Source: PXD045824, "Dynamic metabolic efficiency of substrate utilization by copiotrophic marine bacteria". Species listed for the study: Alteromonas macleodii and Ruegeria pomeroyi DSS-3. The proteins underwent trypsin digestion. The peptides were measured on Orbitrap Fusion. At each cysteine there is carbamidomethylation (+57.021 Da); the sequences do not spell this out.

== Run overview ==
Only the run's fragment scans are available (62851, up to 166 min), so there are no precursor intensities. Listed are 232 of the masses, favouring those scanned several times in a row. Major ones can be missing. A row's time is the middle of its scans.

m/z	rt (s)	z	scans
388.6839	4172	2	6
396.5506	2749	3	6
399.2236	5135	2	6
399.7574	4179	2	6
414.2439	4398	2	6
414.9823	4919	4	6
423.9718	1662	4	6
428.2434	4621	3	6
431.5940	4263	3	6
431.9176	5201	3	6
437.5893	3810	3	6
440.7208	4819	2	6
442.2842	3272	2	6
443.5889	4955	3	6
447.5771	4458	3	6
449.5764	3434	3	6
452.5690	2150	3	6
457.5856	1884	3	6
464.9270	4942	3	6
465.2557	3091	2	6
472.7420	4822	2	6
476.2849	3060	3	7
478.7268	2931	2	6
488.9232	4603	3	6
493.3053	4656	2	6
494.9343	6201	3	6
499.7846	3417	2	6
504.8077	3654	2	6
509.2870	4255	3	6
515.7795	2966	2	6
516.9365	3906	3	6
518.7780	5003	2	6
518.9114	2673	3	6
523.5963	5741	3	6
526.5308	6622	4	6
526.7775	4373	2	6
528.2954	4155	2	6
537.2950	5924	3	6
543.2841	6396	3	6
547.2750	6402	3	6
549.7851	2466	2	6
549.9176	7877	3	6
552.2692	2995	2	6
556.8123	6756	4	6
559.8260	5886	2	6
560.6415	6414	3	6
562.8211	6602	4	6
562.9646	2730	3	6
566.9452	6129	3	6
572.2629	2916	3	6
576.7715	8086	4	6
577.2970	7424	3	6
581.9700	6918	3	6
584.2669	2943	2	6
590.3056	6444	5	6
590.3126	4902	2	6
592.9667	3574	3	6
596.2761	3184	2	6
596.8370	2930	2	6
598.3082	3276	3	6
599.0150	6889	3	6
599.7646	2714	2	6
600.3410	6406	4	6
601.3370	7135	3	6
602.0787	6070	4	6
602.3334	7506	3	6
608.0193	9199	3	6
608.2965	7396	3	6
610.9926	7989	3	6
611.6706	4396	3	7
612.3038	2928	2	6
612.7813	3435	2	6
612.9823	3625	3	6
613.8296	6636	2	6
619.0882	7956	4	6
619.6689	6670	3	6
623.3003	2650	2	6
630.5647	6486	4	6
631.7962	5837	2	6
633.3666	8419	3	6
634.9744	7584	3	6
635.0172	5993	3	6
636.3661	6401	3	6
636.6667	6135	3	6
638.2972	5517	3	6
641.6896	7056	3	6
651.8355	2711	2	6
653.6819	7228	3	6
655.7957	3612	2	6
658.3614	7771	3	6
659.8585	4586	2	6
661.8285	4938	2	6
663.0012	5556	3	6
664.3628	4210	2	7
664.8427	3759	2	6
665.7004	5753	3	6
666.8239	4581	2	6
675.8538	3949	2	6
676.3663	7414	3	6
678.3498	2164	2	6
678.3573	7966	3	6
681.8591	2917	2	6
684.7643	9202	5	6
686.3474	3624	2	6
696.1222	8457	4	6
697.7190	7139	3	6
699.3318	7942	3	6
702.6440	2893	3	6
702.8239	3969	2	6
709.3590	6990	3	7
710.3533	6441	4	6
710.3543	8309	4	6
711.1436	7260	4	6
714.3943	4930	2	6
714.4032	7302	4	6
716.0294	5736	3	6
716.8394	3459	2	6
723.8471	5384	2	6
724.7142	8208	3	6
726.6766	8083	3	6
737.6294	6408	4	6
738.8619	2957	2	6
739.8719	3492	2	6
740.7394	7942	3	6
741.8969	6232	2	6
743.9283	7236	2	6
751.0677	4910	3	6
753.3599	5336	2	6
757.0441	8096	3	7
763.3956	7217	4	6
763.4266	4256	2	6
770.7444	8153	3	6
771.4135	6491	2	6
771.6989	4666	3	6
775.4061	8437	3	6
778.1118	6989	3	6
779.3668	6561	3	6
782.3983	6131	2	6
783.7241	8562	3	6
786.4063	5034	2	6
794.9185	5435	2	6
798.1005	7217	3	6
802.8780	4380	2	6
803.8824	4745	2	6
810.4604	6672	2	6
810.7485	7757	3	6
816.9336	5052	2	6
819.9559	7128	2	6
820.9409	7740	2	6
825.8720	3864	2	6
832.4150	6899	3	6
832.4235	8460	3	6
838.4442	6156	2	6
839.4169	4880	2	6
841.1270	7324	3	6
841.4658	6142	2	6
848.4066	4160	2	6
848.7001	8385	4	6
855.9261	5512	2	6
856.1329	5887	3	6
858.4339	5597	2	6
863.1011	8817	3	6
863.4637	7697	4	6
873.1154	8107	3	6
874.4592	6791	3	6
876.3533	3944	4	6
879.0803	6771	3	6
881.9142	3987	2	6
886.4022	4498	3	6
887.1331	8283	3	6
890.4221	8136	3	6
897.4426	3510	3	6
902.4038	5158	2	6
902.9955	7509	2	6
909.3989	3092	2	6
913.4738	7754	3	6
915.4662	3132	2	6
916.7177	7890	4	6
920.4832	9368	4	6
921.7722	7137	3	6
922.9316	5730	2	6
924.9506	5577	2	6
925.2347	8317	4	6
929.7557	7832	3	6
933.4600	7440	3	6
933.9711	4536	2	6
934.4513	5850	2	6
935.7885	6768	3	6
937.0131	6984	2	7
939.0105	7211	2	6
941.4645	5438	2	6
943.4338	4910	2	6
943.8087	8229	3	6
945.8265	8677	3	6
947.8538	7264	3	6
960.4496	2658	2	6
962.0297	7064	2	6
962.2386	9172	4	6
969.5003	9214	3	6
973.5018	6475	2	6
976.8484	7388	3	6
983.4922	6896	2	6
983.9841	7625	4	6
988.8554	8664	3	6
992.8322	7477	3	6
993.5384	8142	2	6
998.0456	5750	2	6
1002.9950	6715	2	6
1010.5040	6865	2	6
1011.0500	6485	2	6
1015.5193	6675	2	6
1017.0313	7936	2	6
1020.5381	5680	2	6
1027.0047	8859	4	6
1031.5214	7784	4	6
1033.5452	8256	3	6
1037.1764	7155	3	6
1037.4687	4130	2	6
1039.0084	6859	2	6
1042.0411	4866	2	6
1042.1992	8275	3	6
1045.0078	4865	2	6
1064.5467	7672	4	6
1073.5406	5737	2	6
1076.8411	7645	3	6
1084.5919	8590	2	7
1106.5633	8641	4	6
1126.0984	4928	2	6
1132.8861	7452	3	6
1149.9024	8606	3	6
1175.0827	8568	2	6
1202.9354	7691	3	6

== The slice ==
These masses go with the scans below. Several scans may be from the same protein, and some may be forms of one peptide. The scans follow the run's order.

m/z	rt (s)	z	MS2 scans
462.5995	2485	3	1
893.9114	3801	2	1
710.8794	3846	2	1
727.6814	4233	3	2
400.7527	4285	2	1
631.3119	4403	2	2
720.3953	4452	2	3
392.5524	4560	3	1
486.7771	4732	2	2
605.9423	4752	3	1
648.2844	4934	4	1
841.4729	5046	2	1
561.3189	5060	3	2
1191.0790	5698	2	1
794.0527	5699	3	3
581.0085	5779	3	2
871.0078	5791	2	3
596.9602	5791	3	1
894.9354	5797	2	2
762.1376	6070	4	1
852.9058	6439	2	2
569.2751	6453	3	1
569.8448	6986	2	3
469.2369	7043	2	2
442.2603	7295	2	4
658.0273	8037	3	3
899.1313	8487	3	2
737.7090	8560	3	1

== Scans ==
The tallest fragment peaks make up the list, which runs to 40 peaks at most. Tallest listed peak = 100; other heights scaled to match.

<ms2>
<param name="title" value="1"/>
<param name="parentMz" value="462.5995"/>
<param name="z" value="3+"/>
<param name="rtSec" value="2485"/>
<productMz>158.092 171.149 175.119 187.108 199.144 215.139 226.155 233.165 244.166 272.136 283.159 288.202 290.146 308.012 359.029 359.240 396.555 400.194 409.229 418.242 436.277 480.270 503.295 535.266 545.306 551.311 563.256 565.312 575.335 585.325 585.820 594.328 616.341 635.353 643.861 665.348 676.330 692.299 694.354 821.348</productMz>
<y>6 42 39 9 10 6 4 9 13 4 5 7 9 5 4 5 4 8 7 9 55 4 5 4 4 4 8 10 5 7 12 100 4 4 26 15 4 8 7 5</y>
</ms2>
Assignments: 175.119 y1, 288.202 y2, 359.240 y3, 436.277 y7^2, 594.328 y11^2, 396.555 y11^3, 643.861 y12^2, 199.144 b2, 158.092 y1-NH3, 585.325 y11-H2O^2, 585.820 y11-NH3^2, 635.353 y12-NH3^2, 171.149 a2
Peptide: VVGSGDKRVEALR (secure, 99%)
Source protein: Acetolactate synthase small subunit (ilvN, Q5LQB4)
Looks chimeric with: DRQYEEFKDR, charge 3, m/z 462.55; its peaks: 272.136 b2, 290.146 y2, 400.194 b3, 418.242 y3, 563.256 b4, 565.312 y4, 692.299 b5, 694.354 y5

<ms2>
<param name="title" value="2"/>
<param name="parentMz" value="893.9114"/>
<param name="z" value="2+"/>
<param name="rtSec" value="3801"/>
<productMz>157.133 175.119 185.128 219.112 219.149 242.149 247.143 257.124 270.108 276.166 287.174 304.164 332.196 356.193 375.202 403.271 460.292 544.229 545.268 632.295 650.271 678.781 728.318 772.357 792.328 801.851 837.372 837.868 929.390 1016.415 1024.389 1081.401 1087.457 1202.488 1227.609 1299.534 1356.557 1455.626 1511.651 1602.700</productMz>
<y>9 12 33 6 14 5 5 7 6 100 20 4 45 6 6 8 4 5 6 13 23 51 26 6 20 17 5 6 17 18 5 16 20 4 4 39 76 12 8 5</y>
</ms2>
Assignments: 175.119 y1, 276.166 y2, 545.268 y5, 632.295 y6, 792.328 y7, 929.390 y8, 1016.415 y9, 1087.457 y10, 544.229 y10^2, 1202.488 y11, 1299.534 y12, 650.271 y12^2, 1356.557 y13, 678.781 y13^2, 1455.626 y14, 728.318 y14^2, 1602.700 y15, 801.851 y15^2, 837.372 y16^2, 185.128 b2, 332.196 b3, 1511.651 b15, 157.133 a2, 219.112 int(AF), 219.149 int(FV-CO), 247.143 int(FV), 270.108 int(GPD), 304.164 int(FVG), 375.202 int(AFVG), 837.868 y16^2+i
Peptide: IAFVGPDASHCSGPDTR (secure, 99%)
Source protein: Adenine deaminase (ade, Q5LM18)

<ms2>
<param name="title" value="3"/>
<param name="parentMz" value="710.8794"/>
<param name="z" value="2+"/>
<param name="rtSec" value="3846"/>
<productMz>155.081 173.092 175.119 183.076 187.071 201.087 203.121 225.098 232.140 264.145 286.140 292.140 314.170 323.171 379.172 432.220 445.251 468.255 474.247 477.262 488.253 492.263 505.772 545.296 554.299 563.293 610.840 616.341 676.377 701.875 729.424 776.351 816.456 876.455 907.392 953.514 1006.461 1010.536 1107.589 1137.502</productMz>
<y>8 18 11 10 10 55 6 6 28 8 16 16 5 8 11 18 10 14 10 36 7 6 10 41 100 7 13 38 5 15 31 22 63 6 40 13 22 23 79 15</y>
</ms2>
Assignments: 175.119 y1, 232.140 y2, 432.220 y4, 616.341 y6, 729.424 y7, 816.456 y8, 953.514 y9, 477.262 y9^2, 1010.536 y10, 505.772 y10^2, 1107.589 y11, 554.299 y11^2, 610.840 y12^2, 201.087 b2, 314.170 b3, 876.455 b9, 468.255 y9-H2O^2, 183.076 b2-H2O, 173.092 a2, 701.875 p-H2O^2, 155.081 int(PG), 225.098 int(HS), 292.140 int(PGH), 379.172 int(PGHS), 563.293 int(PGHSIA)
Peptide: EALPGHSIAIAEGR (secure, 99%)
Source protein: Adenine deaminase (ade, Q5LM18)
Looks chimeric with: EGVMVMSEDQAAR, charge 2, m/z 711.82; its peaks: 187.071 b2, 286.140 b3, 445.251 y4, 776.351 y7, 907.392 y8, 1006.461 y9, 1137.502 y10

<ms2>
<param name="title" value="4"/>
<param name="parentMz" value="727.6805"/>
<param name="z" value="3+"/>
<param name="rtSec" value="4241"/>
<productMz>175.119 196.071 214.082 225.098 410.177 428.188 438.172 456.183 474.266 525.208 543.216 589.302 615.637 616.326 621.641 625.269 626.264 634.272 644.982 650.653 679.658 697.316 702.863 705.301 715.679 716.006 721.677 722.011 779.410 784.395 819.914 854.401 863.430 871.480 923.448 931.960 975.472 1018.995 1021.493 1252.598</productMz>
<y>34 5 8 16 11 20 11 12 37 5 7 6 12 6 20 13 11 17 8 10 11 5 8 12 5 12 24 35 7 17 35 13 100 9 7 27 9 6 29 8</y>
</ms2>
Assignments: 175.119 y1, 474.266 y4, 1021.493 y9, 702.863 y12^2, 784.395 y13^2, 819.914 y14^2, 863.430 y15^2, 931.960 y16^2, 975.472 y17^2, 650.653 y17^3, 1018.995 y18^2, 456.183 b5, 543.216 b6, 923.448 y16-NH3^2, 214.082 b3-H2O, 438.172 b5-H2O, 525.208 b6-H2O, 428.188 a5, 721.677 p-H2O^3, 722.011 p-NH3^3, 225.098 int(SH)
Peptide: GSSSHSAYNLRPTFSDVAER (secure, 99%)
Source protein: Acetolactate synthase small subunit (ilvN, Q5LQB4)

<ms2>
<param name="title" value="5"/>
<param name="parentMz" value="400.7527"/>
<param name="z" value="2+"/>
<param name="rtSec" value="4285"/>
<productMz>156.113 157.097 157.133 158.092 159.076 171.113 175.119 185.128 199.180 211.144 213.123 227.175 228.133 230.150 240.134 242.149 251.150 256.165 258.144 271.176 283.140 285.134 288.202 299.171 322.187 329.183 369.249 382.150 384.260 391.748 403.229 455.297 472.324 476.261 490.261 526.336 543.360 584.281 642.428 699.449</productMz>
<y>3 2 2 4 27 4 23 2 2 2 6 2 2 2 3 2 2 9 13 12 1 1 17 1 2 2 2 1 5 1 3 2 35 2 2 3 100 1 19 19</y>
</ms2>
Assignments: 175.119 y1, 288.202 y2, 472.324 y4, 543.360 y5, 642.428 y6, 699.449 y7, 159.076 b2, 258.144 b3, 329.183 b4, 158.092 y1-NH3, 271.176 y2-NH3, 384.260 y3-NH3, 455.297 y4-NH3, 526.336 y5-NH3, 240.134 b3-H2O, 230.150 a3, 391.748 p-H2O^2, 157.097 int(GV), 171.113 int(VA), 199.180 int(LL-CO), 227.175 int(LL), 228.133 int(GVA), 242.149 int(VAA), 256.165 int(AAL), 299.171 int(GVAA), 369.249 int(AALL)
Peptide: TGVAALLR (secure, 99%)
Source protein: Acetolactate synthase small subunit (ilvN, Q5LQB4)
Looks chimeric with: AIHFDESDLR, charge 3, m/z 401.53; its peaks: 185.128 b2, 322.187 b3, 403.229 y3, 490.261 y4, 584.281 b5

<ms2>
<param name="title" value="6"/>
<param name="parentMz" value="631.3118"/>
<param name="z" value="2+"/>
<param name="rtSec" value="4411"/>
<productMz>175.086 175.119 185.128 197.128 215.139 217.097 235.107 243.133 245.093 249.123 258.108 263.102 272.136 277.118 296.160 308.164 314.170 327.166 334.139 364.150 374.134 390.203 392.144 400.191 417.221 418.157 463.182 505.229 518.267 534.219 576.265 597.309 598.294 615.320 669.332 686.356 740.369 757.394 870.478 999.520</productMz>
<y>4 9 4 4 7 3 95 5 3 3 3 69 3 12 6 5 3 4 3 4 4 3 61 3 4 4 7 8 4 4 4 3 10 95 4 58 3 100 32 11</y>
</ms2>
Assignments: 175.119 y1, 417.221 y4, 518.267 y5, 615.320 y6, 308.164 y6^2, 686.356 y7, 757.394 y8, 870.478 y9, 999.520 y10, 263.102 b2, 392.144 b3, 505.229 b4, 576.265 b5, 272.136 y2-NH3, 400.191 y4-NH3, 597.309 y6-H2O, 598.294 y6-NH3, 669.332 y7-NH3, 740.369 y8-NH3, 245.093 b2-H2O, 374.134 b3-H2O, 235.107 a2, 364.150 a3, 185.128 int(IA), 215.139 int(EI-CO), 243.133 int(EI), 249.123 int(FE-CO), 277.118 int(FE), 296.160 int(EIA-H2O), 314.170 int(EIA), 327.166 int(APTG), 390.203 int(FEI)
Peptide: DFEIAAPTGANR (secure, 99%)
Source protein: Adenine deaminase (ade, Q5LM18)

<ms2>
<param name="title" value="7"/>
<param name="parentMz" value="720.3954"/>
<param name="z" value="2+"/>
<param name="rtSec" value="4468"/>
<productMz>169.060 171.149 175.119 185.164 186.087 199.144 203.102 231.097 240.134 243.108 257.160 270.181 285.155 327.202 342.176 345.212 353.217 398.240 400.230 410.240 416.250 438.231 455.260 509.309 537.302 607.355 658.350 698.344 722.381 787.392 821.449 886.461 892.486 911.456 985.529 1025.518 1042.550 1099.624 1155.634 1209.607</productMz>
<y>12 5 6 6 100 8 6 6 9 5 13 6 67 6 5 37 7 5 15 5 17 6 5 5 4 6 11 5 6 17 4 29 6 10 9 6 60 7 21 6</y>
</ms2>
Assignments: 345.212 y3, 416.250 y4, 658.350 y6, 787.392 y7, 886.461 y8, 985.529 y9, 1042.550 y10, 1155.634 y11, 186.087 b2, 285.155 b3, 398.240 b4, 455.260 b5, 327.202 y3-H2O, 1025.518 y10-NH3, 169.060 b2-NH3, 438.231 b5-NH3, 537.302 b6-NH3, 257.160 a3, 171.149 int(VV-CO), 199.144 int(VV), 243.108 int(NQ), 270.181 int(VIG)
Peptide: ANVIGVVENQAPTK (secure, 99%)
Source protein: Adenine deaminase (ade, Q5LM18)
Looks chimeric with: TESTEAVDVGLYR, charge 2, m/z 720.35; its peaks: 175.119 y1, 231.097 b2, 607.355 y5, 722.381 y6, 821.449 y7, 892.486 y8, 1209.607 y11

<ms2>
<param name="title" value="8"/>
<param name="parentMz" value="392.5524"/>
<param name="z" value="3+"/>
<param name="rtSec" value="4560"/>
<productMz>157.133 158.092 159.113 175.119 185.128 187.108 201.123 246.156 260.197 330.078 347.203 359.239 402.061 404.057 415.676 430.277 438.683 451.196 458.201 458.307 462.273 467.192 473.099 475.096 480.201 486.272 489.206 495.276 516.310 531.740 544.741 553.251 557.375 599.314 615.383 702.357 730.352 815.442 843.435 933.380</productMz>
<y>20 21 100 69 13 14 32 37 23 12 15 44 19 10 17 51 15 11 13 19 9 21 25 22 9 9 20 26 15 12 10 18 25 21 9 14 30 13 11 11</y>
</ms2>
Assignments: 260.197 y2, 462.273 y4, 495.276 y8^2, 187.108 b2, 486.272 y8-H2O^2, 159.113 a2
Peptide: SVERELAMLK (probable, 90%)
Source protein: Acetolactate synthase small subunit (ilvN, Q5LQB4)

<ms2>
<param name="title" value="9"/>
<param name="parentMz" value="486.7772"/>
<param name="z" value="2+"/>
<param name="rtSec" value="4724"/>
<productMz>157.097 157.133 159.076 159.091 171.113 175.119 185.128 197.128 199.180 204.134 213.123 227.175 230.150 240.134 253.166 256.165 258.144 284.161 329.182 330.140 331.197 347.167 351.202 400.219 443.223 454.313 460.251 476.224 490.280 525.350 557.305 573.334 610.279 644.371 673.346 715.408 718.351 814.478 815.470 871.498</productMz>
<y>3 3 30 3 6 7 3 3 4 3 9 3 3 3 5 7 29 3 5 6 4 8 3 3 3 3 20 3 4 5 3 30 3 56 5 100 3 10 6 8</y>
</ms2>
Compared with scan 5, this peptide measures about 172.05 Da heavier. Recurring here: scan 5's b2, b3 and b4. Shifted by that mass: that scan's y1 to 347.167 (y3 here), y2 to 460.251 (y4 here), y4 to 644.371 (y6 here), y5 to 715.408 (y7 here), y6 to 814.478 (y8 here).
Assignments: 347.167 y3, 460.251 y4, 573.334 y5, 644.371 y6, 715.408 y7, 814.478 y8, 871.498 y9, 159.076 b2, 258.144 b3, 329.182 b4, 400.219 b5, 330.140 y3-NH3, 443.223 y4-NH3, 240.134 b3-H2O, 230.150 a3, 157.097 int(GV), 157.133 int(AL-CO), 171.113 int(VA), 185.128 int(AL), 199.180 int(LL-CO), 227.175 int(LL), 256.165 int(AAL), 454.313 int(ALLR)
Peptide: TGVAALLRGD (secure, 99%)
Source protein: Acetolactate synthase small subunit (ilvN, Q5LQB4)

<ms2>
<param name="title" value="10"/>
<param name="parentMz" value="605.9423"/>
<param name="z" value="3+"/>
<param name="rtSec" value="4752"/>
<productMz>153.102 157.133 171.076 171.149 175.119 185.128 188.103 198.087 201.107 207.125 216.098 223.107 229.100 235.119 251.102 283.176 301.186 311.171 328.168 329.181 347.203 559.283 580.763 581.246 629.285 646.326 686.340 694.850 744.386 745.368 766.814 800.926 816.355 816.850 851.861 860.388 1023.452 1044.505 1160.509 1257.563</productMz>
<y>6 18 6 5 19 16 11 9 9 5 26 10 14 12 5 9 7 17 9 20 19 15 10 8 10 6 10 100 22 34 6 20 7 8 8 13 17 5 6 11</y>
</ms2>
Assignments: 175.119 y1, 347.203 y3, 559.283 y5, 745.368 y6, 860.388 y7, 1023.452 y8, 1160.509 y9, 580.763 y9^2, 1257.563 y10, 629.285 y10^2, 766.814 y12^2, 816.355 y13^2, 851.861 y14^2, 185.128 b2, 223.107 y4-NH3^2, 157.133 a2, 816.850 y13^2+i
Peptide: IAVDCPHYDWPDTAR (secure, 99%)
Source protein: Adenine deaminase (ade, Q5LM18)

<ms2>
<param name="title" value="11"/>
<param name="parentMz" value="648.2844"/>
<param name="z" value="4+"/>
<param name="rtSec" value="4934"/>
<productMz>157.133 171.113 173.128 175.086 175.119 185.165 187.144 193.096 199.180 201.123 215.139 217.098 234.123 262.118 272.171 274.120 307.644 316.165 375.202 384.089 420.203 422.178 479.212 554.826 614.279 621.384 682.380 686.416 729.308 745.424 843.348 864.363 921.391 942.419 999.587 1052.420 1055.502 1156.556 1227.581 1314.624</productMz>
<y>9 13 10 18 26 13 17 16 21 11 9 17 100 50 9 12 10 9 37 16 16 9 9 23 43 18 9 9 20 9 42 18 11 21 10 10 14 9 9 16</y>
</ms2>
Assignments: 175.119 y1, 420.203 y3, 614.279 y5, 307.644 y5^2, 729.308 y6, 843.348 y7, 422.178 y7^2, 942.419 y8, 1055.502 y9, 1156.556 y10, 1227.581 y11, 1314.624 y12, 921.391 y16^2, 262.118 b2, 375.202 b3, 234.123 a2, 187.144 int(TL-CO), 215.139 int(TL), 274.120 int(LC)
Peptide: NFILCTDDCHSATLVNDGHMNR (secure, 99%)
Source protein: Adenine deaminase (ade, Q5LM18)

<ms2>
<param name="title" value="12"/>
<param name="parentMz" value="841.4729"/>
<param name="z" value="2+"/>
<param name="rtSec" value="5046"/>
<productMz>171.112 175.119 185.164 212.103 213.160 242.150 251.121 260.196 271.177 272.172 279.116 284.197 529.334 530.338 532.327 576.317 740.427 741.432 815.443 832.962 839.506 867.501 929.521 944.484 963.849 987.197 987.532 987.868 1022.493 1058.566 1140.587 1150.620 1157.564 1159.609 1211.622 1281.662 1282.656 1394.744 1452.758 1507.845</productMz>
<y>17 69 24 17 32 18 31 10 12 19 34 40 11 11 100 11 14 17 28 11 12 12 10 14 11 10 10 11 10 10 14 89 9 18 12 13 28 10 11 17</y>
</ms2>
Assignments: 175.119 y1, 532.327 y4, 815.443 y7, 944.484 y8, 213.160 b2, 284.197 b3, 867.501 b9, 1150.620 b12, 1281.662 b13, 1394.744 b14, 271.177 y2-NH3, 1140.587 y10-NH3, 1211.622 y11-NH3, 1282.656 y12-NH3, 1452.758 y14-NH3, 185.164 a2, 839.506 a9, 832.962 p-NH3^2, 171.112 int(VA), 242.150 int(AVA)
Peptide: LVAVAAGREPADMIIR (secure, 99%)
Source protein: Adenine deaminase (ade, Q5LM18)

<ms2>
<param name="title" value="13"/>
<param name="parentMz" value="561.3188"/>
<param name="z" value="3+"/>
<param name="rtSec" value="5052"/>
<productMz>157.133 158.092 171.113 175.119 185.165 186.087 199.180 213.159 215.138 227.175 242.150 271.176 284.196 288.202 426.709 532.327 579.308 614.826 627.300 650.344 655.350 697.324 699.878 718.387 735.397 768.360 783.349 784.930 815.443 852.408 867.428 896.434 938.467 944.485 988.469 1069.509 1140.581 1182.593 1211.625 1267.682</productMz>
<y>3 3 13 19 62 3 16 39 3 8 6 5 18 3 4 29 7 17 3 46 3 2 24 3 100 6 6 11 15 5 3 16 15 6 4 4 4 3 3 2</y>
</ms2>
The same neutral mass as scan 12, in a different charge state and at about the same time. Shared peaks include scan 12's b2, b3, y1, y4, y7 and y8.
Assignments: 175.119 y1, 288.202 y2, 532.327 y4, 718.387 y6, 815.443 y7, 944.485 y8, 579.308 y10^2, 614.826 y11^2, 650.344 y12^2, 699.878 y13^2, 735.397 y14^2, 784.930 y15^2, 213.159 b2, 284.196 b3, 158.092 y1-NH3, 271.176 y2-NH3, 1140.581 y10-NH3, 1211.625 y11-NH3, 185.165 a2, 171.113 int(VA), 199.180 int(II-CO), 227.175 int(II), 242.150 int(AVA)
Peptide: LVAVAAGREPADMIIR (secure, 99%)
Source protein: Adenine deaminase (ade, Q5LM18)

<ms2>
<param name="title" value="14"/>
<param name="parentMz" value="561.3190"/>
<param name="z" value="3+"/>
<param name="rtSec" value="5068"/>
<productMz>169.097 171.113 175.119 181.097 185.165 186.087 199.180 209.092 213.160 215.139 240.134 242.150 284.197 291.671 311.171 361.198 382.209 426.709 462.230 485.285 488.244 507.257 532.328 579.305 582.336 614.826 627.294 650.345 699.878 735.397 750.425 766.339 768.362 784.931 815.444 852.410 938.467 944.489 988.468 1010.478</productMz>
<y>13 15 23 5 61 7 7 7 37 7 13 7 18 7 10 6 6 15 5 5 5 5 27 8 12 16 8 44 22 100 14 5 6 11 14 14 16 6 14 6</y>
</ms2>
The same precursor as scan 13 and at about the same time. The peaks in common include scan 13's y7, y8, y10^2, y11^2, y12^2, y13^2, y14^2 and y15^2.
Assignments: 175.119 y1, 532.328 y4, 815.444 y7, 944.489 y8, 579.305 y10^2, 614.826 y11^2, 650.345 y12^2, 699.878 y13^2, 735.397 y14^2, 784.931 y15^2, 213.160 b2, 284.197 b3, 185.165 a2, 169.097 int(PA), 171.113 int(VA), 242.150 int(AVA)
Peptide: LVAVAAGREPADMIIR (secure, 99%)
Source protein: Adenine deaminase (ade, Q5LM18)

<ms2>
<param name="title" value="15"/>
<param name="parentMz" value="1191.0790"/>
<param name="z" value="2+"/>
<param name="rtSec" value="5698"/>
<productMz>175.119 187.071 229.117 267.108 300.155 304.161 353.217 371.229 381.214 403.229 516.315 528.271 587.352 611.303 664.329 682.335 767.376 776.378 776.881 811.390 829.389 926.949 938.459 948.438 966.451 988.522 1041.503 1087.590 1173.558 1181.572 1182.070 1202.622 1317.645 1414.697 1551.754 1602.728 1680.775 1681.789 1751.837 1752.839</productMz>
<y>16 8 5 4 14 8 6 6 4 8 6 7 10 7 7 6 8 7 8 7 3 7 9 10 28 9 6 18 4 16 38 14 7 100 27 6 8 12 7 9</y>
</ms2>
Assignments: 175.119 y1, 304.161 y2, 403.229 y3, 516.315 y4, 587.352 y5, 988.522 y8, 1087.590 y9, 1202.622 y10, 1317.645 y11, 1414.697 y12, 1551.754 y13, 776.378 y13^2, 1751.837 y15, 926.949 y16^2, 187.071 b2, 300.155 b3, 528.271 b5, 829.389 b8, 966.451 b9, 767.376 y13-H2O^2, 381.214 b4-H2O, 611.303 b6-H2O, 682.335 b7-H2O, 811.390 b8-H2O, 948.438 b9-H2O, 938.459 a9, 1181.572 p-H2O^2, 1182.070 p-NH3^2, 229.117 int(VE), 267.108 int(EH), 776.881 y13^2+i, 1752.839 y15+i
Peptide: EGLVETAEHPDDVCQIALVER isolated at M+1 (secure, 99%)
Source protein: Adenine deaminase (ade, Q5LM18)

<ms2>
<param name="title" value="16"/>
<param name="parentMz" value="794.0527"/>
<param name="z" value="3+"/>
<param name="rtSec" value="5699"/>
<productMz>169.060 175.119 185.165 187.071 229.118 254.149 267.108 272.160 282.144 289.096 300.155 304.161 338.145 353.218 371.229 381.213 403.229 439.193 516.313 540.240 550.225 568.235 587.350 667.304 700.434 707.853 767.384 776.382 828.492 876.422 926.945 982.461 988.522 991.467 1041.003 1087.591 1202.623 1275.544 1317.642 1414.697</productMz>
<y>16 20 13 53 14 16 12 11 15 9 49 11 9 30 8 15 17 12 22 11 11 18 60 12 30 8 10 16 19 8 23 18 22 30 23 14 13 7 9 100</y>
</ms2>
Assignments: 175.119 y1, 304.161 y2, 403.229 y3, 516.313 y4, 587.350 y5, 700.434 y6, 828.492 y7, 988.522 y8, 1087.591 y9, 1202.623 y10, 1317.642 y11, 1414.697 y12, 707.853 y12^2, 776.382 y13^2, 876.422 y15^2, 926.945 y16^2, 991.467 y17^2, 1041.003 y18^2, 187.071 b2, 300.155 b3, 767.384 y13-H2O^2, 982.461 y17-H2O^2, 169.060 b2-H2O, 282.144 b3-H2O, 381.213 b4-H2O, 1275.544 b12-H2O, 272.160 a3, 229.118 int(VE), 267.108 int(EH), 289.096 int(CQ), 338.145 int(AEH), 439.193 int(TAEH)
Peptide: EGLVETAEHPDDVCQIALVER (secure, 99%)
Source protein: Adenine deaminase (ade, Q5LM18)

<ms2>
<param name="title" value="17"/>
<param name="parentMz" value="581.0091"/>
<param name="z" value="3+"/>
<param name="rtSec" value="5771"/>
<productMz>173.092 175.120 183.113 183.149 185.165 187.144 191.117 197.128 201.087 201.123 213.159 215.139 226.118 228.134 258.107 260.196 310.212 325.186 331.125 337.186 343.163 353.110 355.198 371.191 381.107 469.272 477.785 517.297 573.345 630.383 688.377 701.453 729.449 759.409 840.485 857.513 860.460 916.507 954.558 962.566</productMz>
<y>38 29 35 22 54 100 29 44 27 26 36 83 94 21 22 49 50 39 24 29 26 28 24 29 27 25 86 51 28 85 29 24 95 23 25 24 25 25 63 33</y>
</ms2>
Assignments: 260.196 y2, 517.297 y4, 630.383 y5, 729.449 y6, 857.513 y7, 954.558 y8, 477.785 y8^2, 215.139 b2, 840.485 y7-NH3, 469.272 y8-NH3^2, 197.128 b2-H2O, 310.212 b3-H2O, 187.144 a2, 183.113 int(VT-H2O), 185.165 int(IV-CO), 201.123 int(VT), 213.159 int(IV), 226.118 int(PQ), 228.134 int(QV), 258.107 int(EQ), 325.186 int(PQV), 371.191 int(IEQ)
Peptide: ITIVTTGTPQVIEQIK (probable, 90%)
Source protein: Acetolactate synthase small subunit (ilvN, Q5LQB4)

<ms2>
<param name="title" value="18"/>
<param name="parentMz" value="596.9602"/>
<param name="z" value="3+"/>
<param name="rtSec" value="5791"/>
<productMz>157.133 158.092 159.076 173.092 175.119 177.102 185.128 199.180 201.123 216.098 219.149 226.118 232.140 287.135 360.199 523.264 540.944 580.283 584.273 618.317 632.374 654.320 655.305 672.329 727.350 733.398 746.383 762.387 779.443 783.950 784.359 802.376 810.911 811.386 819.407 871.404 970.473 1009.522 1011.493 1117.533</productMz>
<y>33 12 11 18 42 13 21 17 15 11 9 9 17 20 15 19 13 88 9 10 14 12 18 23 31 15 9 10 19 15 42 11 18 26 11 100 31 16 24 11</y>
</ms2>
Assignments: 175.119 y1, 232.140 y2, 360.199 y3, 523.264 y4, 580.283 y5, 727.350 y6, 871.404 y8, 970.473 y9, 1117.533 y10, 173.092 b2, 287.135 b4, 672.329 b8, 819.407 b9, 158.092 y1-NH3, 654.320 b8-H2O, 655.305 b8-NH3, 802.376 b9-NH3, 159.076 int(TG), 201.123 int(VT), 216.098 int(TN)
Peptide: ATGGVTNAFVSGFGYQGR (secure, 99%)
Source protein: Adenine deaminase (ade, Q5LM18)

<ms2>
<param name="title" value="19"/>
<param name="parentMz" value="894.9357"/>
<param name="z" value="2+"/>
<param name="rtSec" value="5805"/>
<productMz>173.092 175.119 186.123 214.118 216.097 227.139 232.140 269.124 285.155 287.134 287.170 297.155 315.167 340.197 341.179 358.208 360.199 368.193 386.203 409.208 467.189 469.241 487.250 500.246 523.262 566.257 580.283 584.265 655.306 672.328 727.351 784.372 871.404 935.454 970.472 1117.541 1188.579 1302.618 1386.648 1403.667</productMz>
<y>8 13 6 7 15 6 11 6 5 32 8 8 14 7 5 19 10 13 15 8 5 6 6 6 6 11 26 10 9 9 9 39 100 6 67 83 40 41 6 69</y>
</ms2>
Same neutral mass as scan 18, at another charge and at about the same time. Shared peaks include that scan's y2, y3, y4, y5, y6, y8, y9 and y10.
Assignments: 175.119 y1, 232.140 y2, 360.199 y3, 523.262 y4, 580.283 y5, 727.351 y6, 784.372 y7, 871.404 y8, 970.472 y9, 1117.541 y10, 1188.579 y11, 1302.618 y12, 1403.667 y13, 173.092 b2, 287.134 b4, 386.203 b5, 487.250 b6, 672.328 b8, 1386.648 y13-NH3, 269.124 b4-H2O, 368.193 b5-H2O, 469.241 b6-H2O, 584.265 b7-NH3, 655.306 b8-NH3, 358.208 a5, 214.118 int(GGV), 216.097 int(TN), 297.155 int(VTN-H2O), 315.167 int(VTN)
Peptide: ATGGVTNAFVSGFGYQGR (secure, 99%)
Source protein: Adenine deaminase (ade, Q5LM18)

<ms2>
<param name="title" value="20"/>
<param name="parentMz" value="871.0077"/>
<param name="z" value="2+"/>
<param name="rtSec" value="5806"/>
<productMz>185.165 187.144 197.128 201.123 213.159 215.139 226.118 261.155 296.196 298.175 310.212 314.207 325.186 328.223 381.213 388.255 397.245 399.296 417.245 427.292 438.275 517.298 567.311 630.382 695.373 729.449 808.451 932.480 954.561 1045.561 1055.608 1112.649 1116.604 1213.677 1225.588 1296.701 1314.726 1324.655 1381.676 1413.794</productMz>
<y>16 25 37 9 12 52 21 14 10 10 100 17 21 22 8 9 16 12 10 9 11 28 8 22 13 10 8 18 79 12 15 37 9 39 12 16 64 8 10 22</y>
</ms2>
Same neutral mass as scan 17, in a different charge state. Recurring here: scan 17's b2, y4, y5, y6 and y8.
Assignments: 388.255 y3, 517.298 y4, 630.382 y5, 729.449 y6, 954.561 y8, 1055.608 y9, 1213.677 y11, 1314.726 y12, 1413.794 y13, 215.139 b2, 328.223 b3, 427.292 b4, 197.128 b2-H2O, 310.212 b3-H2O, 187.144 a2, 399.296 a4, 185.165 int(IV-CO), 201.123 int(VT), 213.159 int(IV), 226.118 int(PQ), 296.196 int(TIV-H2O), 314.207 int(TIV), 325.186 int(PQV), 567.311 int(PQVIE), 695.373 int(PQVIEQ)
Peptide: ITIVTTGTPQVIEQIK (secure, 99%)
Source protein: Acetolactate synthase small subunit (ilvN, Q5LQB4)

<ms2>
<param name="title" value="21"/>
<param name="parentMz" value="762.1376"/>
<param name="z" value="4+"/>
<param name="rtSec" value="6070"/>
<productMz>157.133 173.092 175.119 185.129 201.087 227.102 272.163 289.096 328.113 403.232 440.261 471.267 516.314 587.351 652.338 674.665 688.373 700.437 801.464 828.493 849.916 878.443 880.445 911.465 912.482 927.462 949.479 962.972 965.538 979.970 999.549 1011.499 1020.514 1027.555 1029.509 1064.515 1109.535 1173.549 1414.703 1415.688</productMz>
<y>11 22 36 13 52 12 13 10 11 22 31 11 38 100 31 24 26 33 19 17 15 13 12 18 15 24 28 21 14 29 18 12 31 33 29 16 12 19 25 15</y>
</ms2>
Against scan 16, the neutral mass is about 665.39 Da heavier. The peaks in common include that scan's y1, y3, y4, y5, y6, y7 and y12. Moved by the same mass: scan 16's b3 to 965.538 (b9 here).
Assignments: 175.119 y1, 403.232 y3, 516.314 y4, 587.351 y5, 700.437 y6, 828.493 y7, 1414.703 y12, 911.465 y24^3, 201.087 b2, 965.538 b9, 979.970 b18^2, 1029.509 b19^2, 1109.535 b20^2, 1173.549 b21^2, 1020.514 b19-H2O^2, 173.092 a2, 157.133 int(IA-CO), 185.129 int(IA), 289.096 int(CQ), 328.113 int(PDD)
Peptide: AELPVREGLVETAEHPDDVCQIALVER (probable, 90%)
Source protein: Adenine deaminase (ade, Q5LM18)
Looks chimeric with: VGLRFDLPEPPEPPRGPAAPGMDPDAPPR, charge 4, m/z 762.89; its peaks: 440.261 y4, 652.338 y6, 688.373 b6, 801.464 b7, 1027.555 b9

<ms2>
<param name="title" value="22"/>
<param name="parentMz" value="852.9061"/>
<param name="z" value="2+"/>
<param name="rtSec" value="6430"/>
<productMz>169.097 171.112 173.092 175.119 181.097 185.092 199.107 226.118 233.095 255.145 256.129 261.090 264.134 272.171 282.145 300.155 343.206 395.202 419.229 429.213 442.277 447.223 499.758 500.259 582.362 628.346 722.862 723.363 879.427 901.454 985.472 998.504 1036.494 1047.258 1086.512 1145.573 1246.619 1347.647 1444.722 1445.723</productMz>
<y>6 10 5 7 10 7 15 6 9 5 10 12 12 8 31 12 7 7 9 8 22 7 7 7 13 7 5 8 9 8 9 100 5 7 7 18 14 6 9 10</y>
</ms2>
Assignments: 175.119 y1, 272.171 y2, 343.206 y3, 442.277 y4, 628.346 y6, 901.454 y8, 998.504 y9, 499.758 y9^2, 1145.573 y10, 1246.619 y11, 1444.722 y13, 722.862 y13^2, 261.090 b2, 255.145 y2-NH3, 233.095 a2, 169.097 int(AP), 171.112 int(VA), 181.097 int(PT-H2O), 185.092 int(PS), 199.107 int(PT), 282.145 int(PTT-H2O), 300.155 int(PTT), 447.223 int(PTTF), 500.259 y9^2+i, 723.363 y13^2+i, 1445.723 y13+i
Peptide: MEPTTFPSWADVAPR (secure, 99%)
Source protein: Adenine deaminase (ade, Q5LM18)

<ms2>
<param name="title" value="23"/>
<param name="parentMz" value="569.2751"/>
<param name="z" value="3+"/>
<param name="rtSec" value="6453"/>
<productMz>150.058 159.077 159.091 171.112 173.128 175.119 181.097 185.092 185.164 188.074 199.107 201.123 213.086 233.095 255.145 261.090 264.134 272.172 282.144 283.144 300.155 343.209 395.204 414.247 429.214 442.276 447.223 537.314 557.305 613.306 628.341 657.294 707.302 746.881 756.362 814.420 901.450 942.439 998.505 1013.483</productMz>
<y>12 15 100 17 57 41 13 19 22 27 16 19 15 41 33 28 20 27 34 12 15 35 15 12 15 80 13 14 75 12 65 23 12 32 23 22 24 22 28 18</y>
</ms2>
Assignments: 175.119 y1, 272.172 y2, 343.209 y3, 442.276 y4, 557.305 y5, 628.341 y6, 814.420 y7, 901.450 y8, 998.505 y9, 261.090 b2, 707.302 b6, 255.145 y2-NH3, 233.095 a2, 171.112 int(VA), 181.097 int(PT-H2O), 185.092 int(PS), 199.107 int(PT), 282.144 int(PTT-H2O), 300.155 int(PTT), 447.223 int(PTTF), 159.091 W immonium
Peptide: MEPTTFPSWADVAPR isolated at M+1 (secure, 99%)
Source protein: Adenine deaminase (ade, Q5LM18)

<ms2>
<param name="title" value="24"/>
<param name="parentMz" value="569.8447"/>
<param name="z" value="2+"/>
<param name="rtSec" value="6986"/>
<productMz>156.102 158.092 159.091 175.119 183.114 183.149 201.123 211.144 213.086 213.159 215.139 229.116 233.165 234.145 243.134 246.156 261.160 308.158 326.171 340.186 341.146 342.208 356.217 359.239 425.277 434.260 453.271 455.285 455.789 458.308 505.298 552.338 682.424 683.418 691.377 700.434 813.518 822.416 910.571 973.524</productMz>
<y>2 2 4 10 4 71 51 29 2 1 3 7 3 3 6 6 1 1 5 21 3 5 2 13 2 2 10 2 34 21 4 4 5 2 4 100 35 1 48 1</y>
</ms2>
Assignments: 175.119 y1, 246.156 y2, 359.239 y3, 458.308 y4, 700.434 y6, 813.518 y7, 910.571 y8, 455.789 y8^2, 229.116 b2, 326.171 b3, 158.092 y1-NH3, 682.424 y6-H2O, 308.158 b3-H2O, 201.123 a2, 183.149 int(LP-CO), 211.144 int(LP), 213.159 int(LV), 215.139 int(IE-CO), 243.134 int(IE), 340.186 int(PIE), 356.217 int(IEL), 453.271 int(LPIE), 455.285 int(IELV), 552.338 int(PIELV)
Peptide: DLPIELVIAR (secure, 99%)
Source protein: Adenine deaminase (ade, Q5LM18)

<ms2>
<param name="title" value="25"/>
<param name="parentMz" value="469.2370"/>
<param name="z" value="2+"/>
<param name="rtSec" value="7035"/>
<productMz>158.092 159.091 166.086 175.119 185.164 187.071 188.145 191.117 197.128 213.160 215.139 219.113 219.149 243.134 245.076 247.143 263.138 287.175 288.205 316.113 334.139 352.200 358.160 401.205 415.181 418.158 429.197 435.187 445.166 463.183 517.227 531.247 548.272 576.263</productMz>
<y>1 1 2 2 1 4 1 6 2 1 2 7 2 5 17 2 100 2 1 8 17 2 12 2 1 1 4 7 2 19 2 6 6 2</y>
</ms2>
Assignments: nothing assigned
Peptide: no reliable match

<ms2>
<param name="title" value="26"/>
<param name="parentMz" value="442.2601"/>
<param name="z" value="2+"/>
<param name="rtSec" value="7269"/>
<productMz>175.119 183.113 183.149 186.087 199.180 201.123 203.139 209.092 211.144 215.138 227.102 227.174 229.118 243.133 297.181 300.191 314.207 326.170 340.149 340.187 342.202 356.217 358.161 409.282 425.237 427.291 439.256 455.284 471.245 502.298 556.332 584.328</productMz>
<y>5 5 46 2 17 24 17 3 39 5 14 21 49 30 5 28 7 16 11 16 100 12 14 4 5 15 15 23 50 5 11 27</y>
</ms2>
Assignments: 203.139 y2, 300.191 y3, 229.118 b2, 342.202 b3, 455.284 b4, 584.328 b5, 201.123 a2, 314.207 a3, 427.291 a4, 556.332 a5, 183.149 int(PL-CO), 199.180 int(LL-CO), 209.092 int(EP-H2O), 211.144 int(PL), 215.138 int(LE-CO), 227.102 int(EP), 227.174 int(LL), 243.133 int(LE), 340.187 int(LEP), 356.217 int(LLE), 471.245 int(DLLE)
Peptide: IDLLEPLA (secure, 99%)
Source protein: Adenine deaminase (ade, Q5LM18)

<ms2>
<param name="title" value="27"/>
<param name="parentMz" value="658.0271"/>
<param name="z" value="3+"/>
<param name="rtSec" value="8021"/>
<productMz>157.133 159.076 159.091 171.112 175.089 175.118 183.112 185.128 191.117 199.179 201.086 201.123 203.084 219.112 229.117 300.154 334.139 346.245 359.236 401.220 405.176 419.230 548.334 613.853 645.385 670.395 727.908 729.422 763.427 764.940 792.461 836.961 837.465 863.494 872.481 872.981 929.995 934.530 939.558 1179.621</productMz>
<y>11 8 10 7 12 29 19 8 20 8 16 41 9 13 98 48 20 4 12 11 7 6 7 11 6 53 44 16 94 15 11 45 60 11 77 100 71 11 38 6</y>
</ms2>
Assignments: 175.118 y1, 359.236 y3, 729.422 y7, 939.558 y9, 548.334 y10^2, 613.853 y11^2, 670.395 y12^2, 727.908 y13^2, 763.427 y14^2, 836.961 y15^2, 872.481 y16^2, 929.995 y17^2, 229.117 b2, 300.154 b3, 201.123 a2, 157.133 int(LA-CO), 171.112 int(LG), 185.128 int(LA), 191.117 int(AF-CO), 201.086 int(AE), 219.112 int(AF), 334.139 int(DAF), 405.176 int(DAFA), 837.465 y15^2+i, 872.981 y16^2+i
Peptide: IDAFADLMRPLGLAEIAR (secure, 99%)
Source protein: Acetolactate synthase small subunit (ilvN, Q5LQB4)
Looks chimeric with: AMTDFASASAEVAAENMAAFAEVAKK, charge 4, m/z 658.57; its peaks: 203.084 b2, 346.245 y3, 792.461 y7, 863.494 y8, 934.530 y9, 1179.621 y11

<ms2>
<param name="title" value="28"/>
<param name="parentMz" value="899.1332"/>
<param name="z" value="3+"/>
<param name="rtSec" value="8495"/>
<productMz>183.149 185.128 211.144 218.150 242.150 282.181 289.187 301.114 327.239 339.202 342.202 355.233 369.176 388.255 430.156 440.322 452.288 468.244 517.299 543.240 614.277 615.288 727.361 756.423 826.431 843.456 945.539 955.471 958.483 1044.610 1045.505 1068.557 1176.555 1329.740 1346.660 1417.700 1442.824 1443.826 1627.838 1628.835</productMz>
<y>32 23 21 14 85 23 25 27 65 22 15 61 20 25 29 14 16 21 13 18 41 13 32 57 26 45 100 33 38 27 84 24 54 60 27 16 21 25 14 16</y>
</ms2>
Assignments: 218.150 y2, 289.187 y3, 388.255 y4, 517.299 y5, 756.423 y8, 843.456 y9, 958.483 y10, 1176.555 y12, 1346.660 y14, 1417.700 y15, 1627.838 y17, 301.114 b3, 430.156 b4, 543.240 b5, 614.277 b6, 727.361 b7, 826.431 b8, 955.471 b9, 1068.557 b10, 183.149 int(LP-CO), 185.128 int(LA), 211.144 int(LP), 242.150 int(IAG), 282.181 int(PIA), 339.202 int(PIAG), 342.202 int(LVE), 355.233 int(IAGL), 369.176 int(PAAE), 452.288 int(PIAGL), 468.244 int(PAAEV), 1628.835 y17+i
Peptide: DGQELALVELPIAGLMSDSPAAEVAAK (secure, 99%)
Source protein: Adenine deaminase (ade, Q5LM18)

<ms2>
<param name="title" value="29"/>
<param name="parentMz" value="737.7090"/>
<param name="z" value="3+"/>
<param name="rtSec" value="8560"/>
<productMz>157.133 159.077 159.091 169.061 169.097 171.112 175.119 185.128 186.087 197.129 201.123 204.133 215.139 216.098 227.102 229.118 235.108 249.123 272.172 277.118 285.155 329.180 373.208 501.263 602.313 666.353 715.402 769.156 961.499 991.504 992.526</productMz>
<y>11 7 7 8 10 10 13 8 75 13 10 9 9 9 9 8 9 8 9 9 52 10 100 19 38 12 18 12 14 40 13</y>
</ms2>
Assignments: 373.208 y3, 501.263 y5, 602.313 y6, 715.402 y7, 991.504 y9, 186.087 b2, 285.155 b3, 169.061 b2-NH3, 159.077 int(TG), 169.097 int(AP), 197.129 int(TL-H2O), 201.123 int(LS), 215.139 int(TL), 227.102 int(PE), 235.108 int(SF), 249.123 int(FE-CO), 277.118 int(FE)
Peptide: ANVVDSTLSSFVFEITGAPEK (probable, 90%)
Source protein: Acetolactate synthase small subunit (ilvN, Q5LQB4)

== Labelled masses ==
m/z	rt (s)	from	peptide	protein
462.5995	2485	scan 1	VVGSGDKRVEALR	ilvN
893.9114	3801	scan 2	IAFVGPDASHCSGPDTR	ade
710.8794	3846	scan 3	EALPGHSIAIAEGR	ade
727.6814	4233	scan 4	GSSSHSAYNLRPTFSDVAER	ilvN
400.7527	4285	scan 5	TGVAALLR	ilvN
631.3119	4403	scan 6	DFEIAAPTGANR	ade
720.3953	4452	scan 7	ANVIGVVENQAPTK	ade
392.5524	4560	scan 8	SVERELAMLK	ilvN
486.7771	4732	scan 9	TGVAALLRGD	ilvN
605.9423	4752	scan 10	IAVDCPHYDWPDTAR	ade
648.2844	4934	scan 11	NFILCTDDCHSATLVNDGHMNR	ade
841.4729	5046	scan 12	LVAVAAGREPADMIIR	ade
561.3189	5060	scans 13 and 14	LVAVAAGREPADMIIR	ade
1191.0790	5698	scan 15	EGLVETAEHPDDVCQIALVER isolated at M+1	ade
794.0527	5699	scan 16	EGLVETAEHPDDVCQIALVER	ade
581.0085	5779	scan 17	ITIVTTGTPQVIEQIK	ilvN
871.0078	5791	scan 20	ITIVTTGTPQVIEQIK	ilvN
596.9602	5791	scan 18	ATGGVTNAFVSGFGYQGR	ade
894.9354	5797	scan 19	ATGGVTNAFVSGFGYQGR	ade
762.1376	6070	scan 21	AELPVREGLVETAEHPDDVCQIALVER	ade
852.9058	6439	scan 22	MEPTTFPSWADVAPR	ade
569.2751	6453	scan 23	MEPTTFPSWADVAPR isolated at M+1	ade
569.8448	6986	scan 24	DLPIELVIAR	ade
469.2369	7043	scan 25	unassigned	-
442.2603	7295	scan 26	IDLLEPLA	ade
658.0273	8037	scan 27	IDAFADLMRPLGLAEIAR	ilvN
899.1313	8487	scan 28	DGQELALVELPIAGLMSDSPAAEVAAK	ade
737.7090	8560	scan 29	ANVVDSTLSSFVFEITGAPEK	ilvN

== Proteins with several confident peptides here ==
- Scans 1, 4, 5, 8, 9, 17, 20, 27 and 29: 8 peptides of Acetolactate synthase small subunit (ilvN, Q5LQB4). These scans cover residues 9-28, 73-88, 109-131 and 138-186 of its 186 residues.
- Scans 2, 3, 6, 7, 10, 11, 12, 13, 14, 15, 16, 18, 19, 21, 22, 23, 24, 26 and 28: 14 peptides of Adenine deaminase (ade, Q5LM18). These scans cover residues 1-31, 42-72, 282-303, 355-364, 374-388, 401-412, 415-428, 432-458, 461-478, 521-547 and 596-603 of its 603 residues.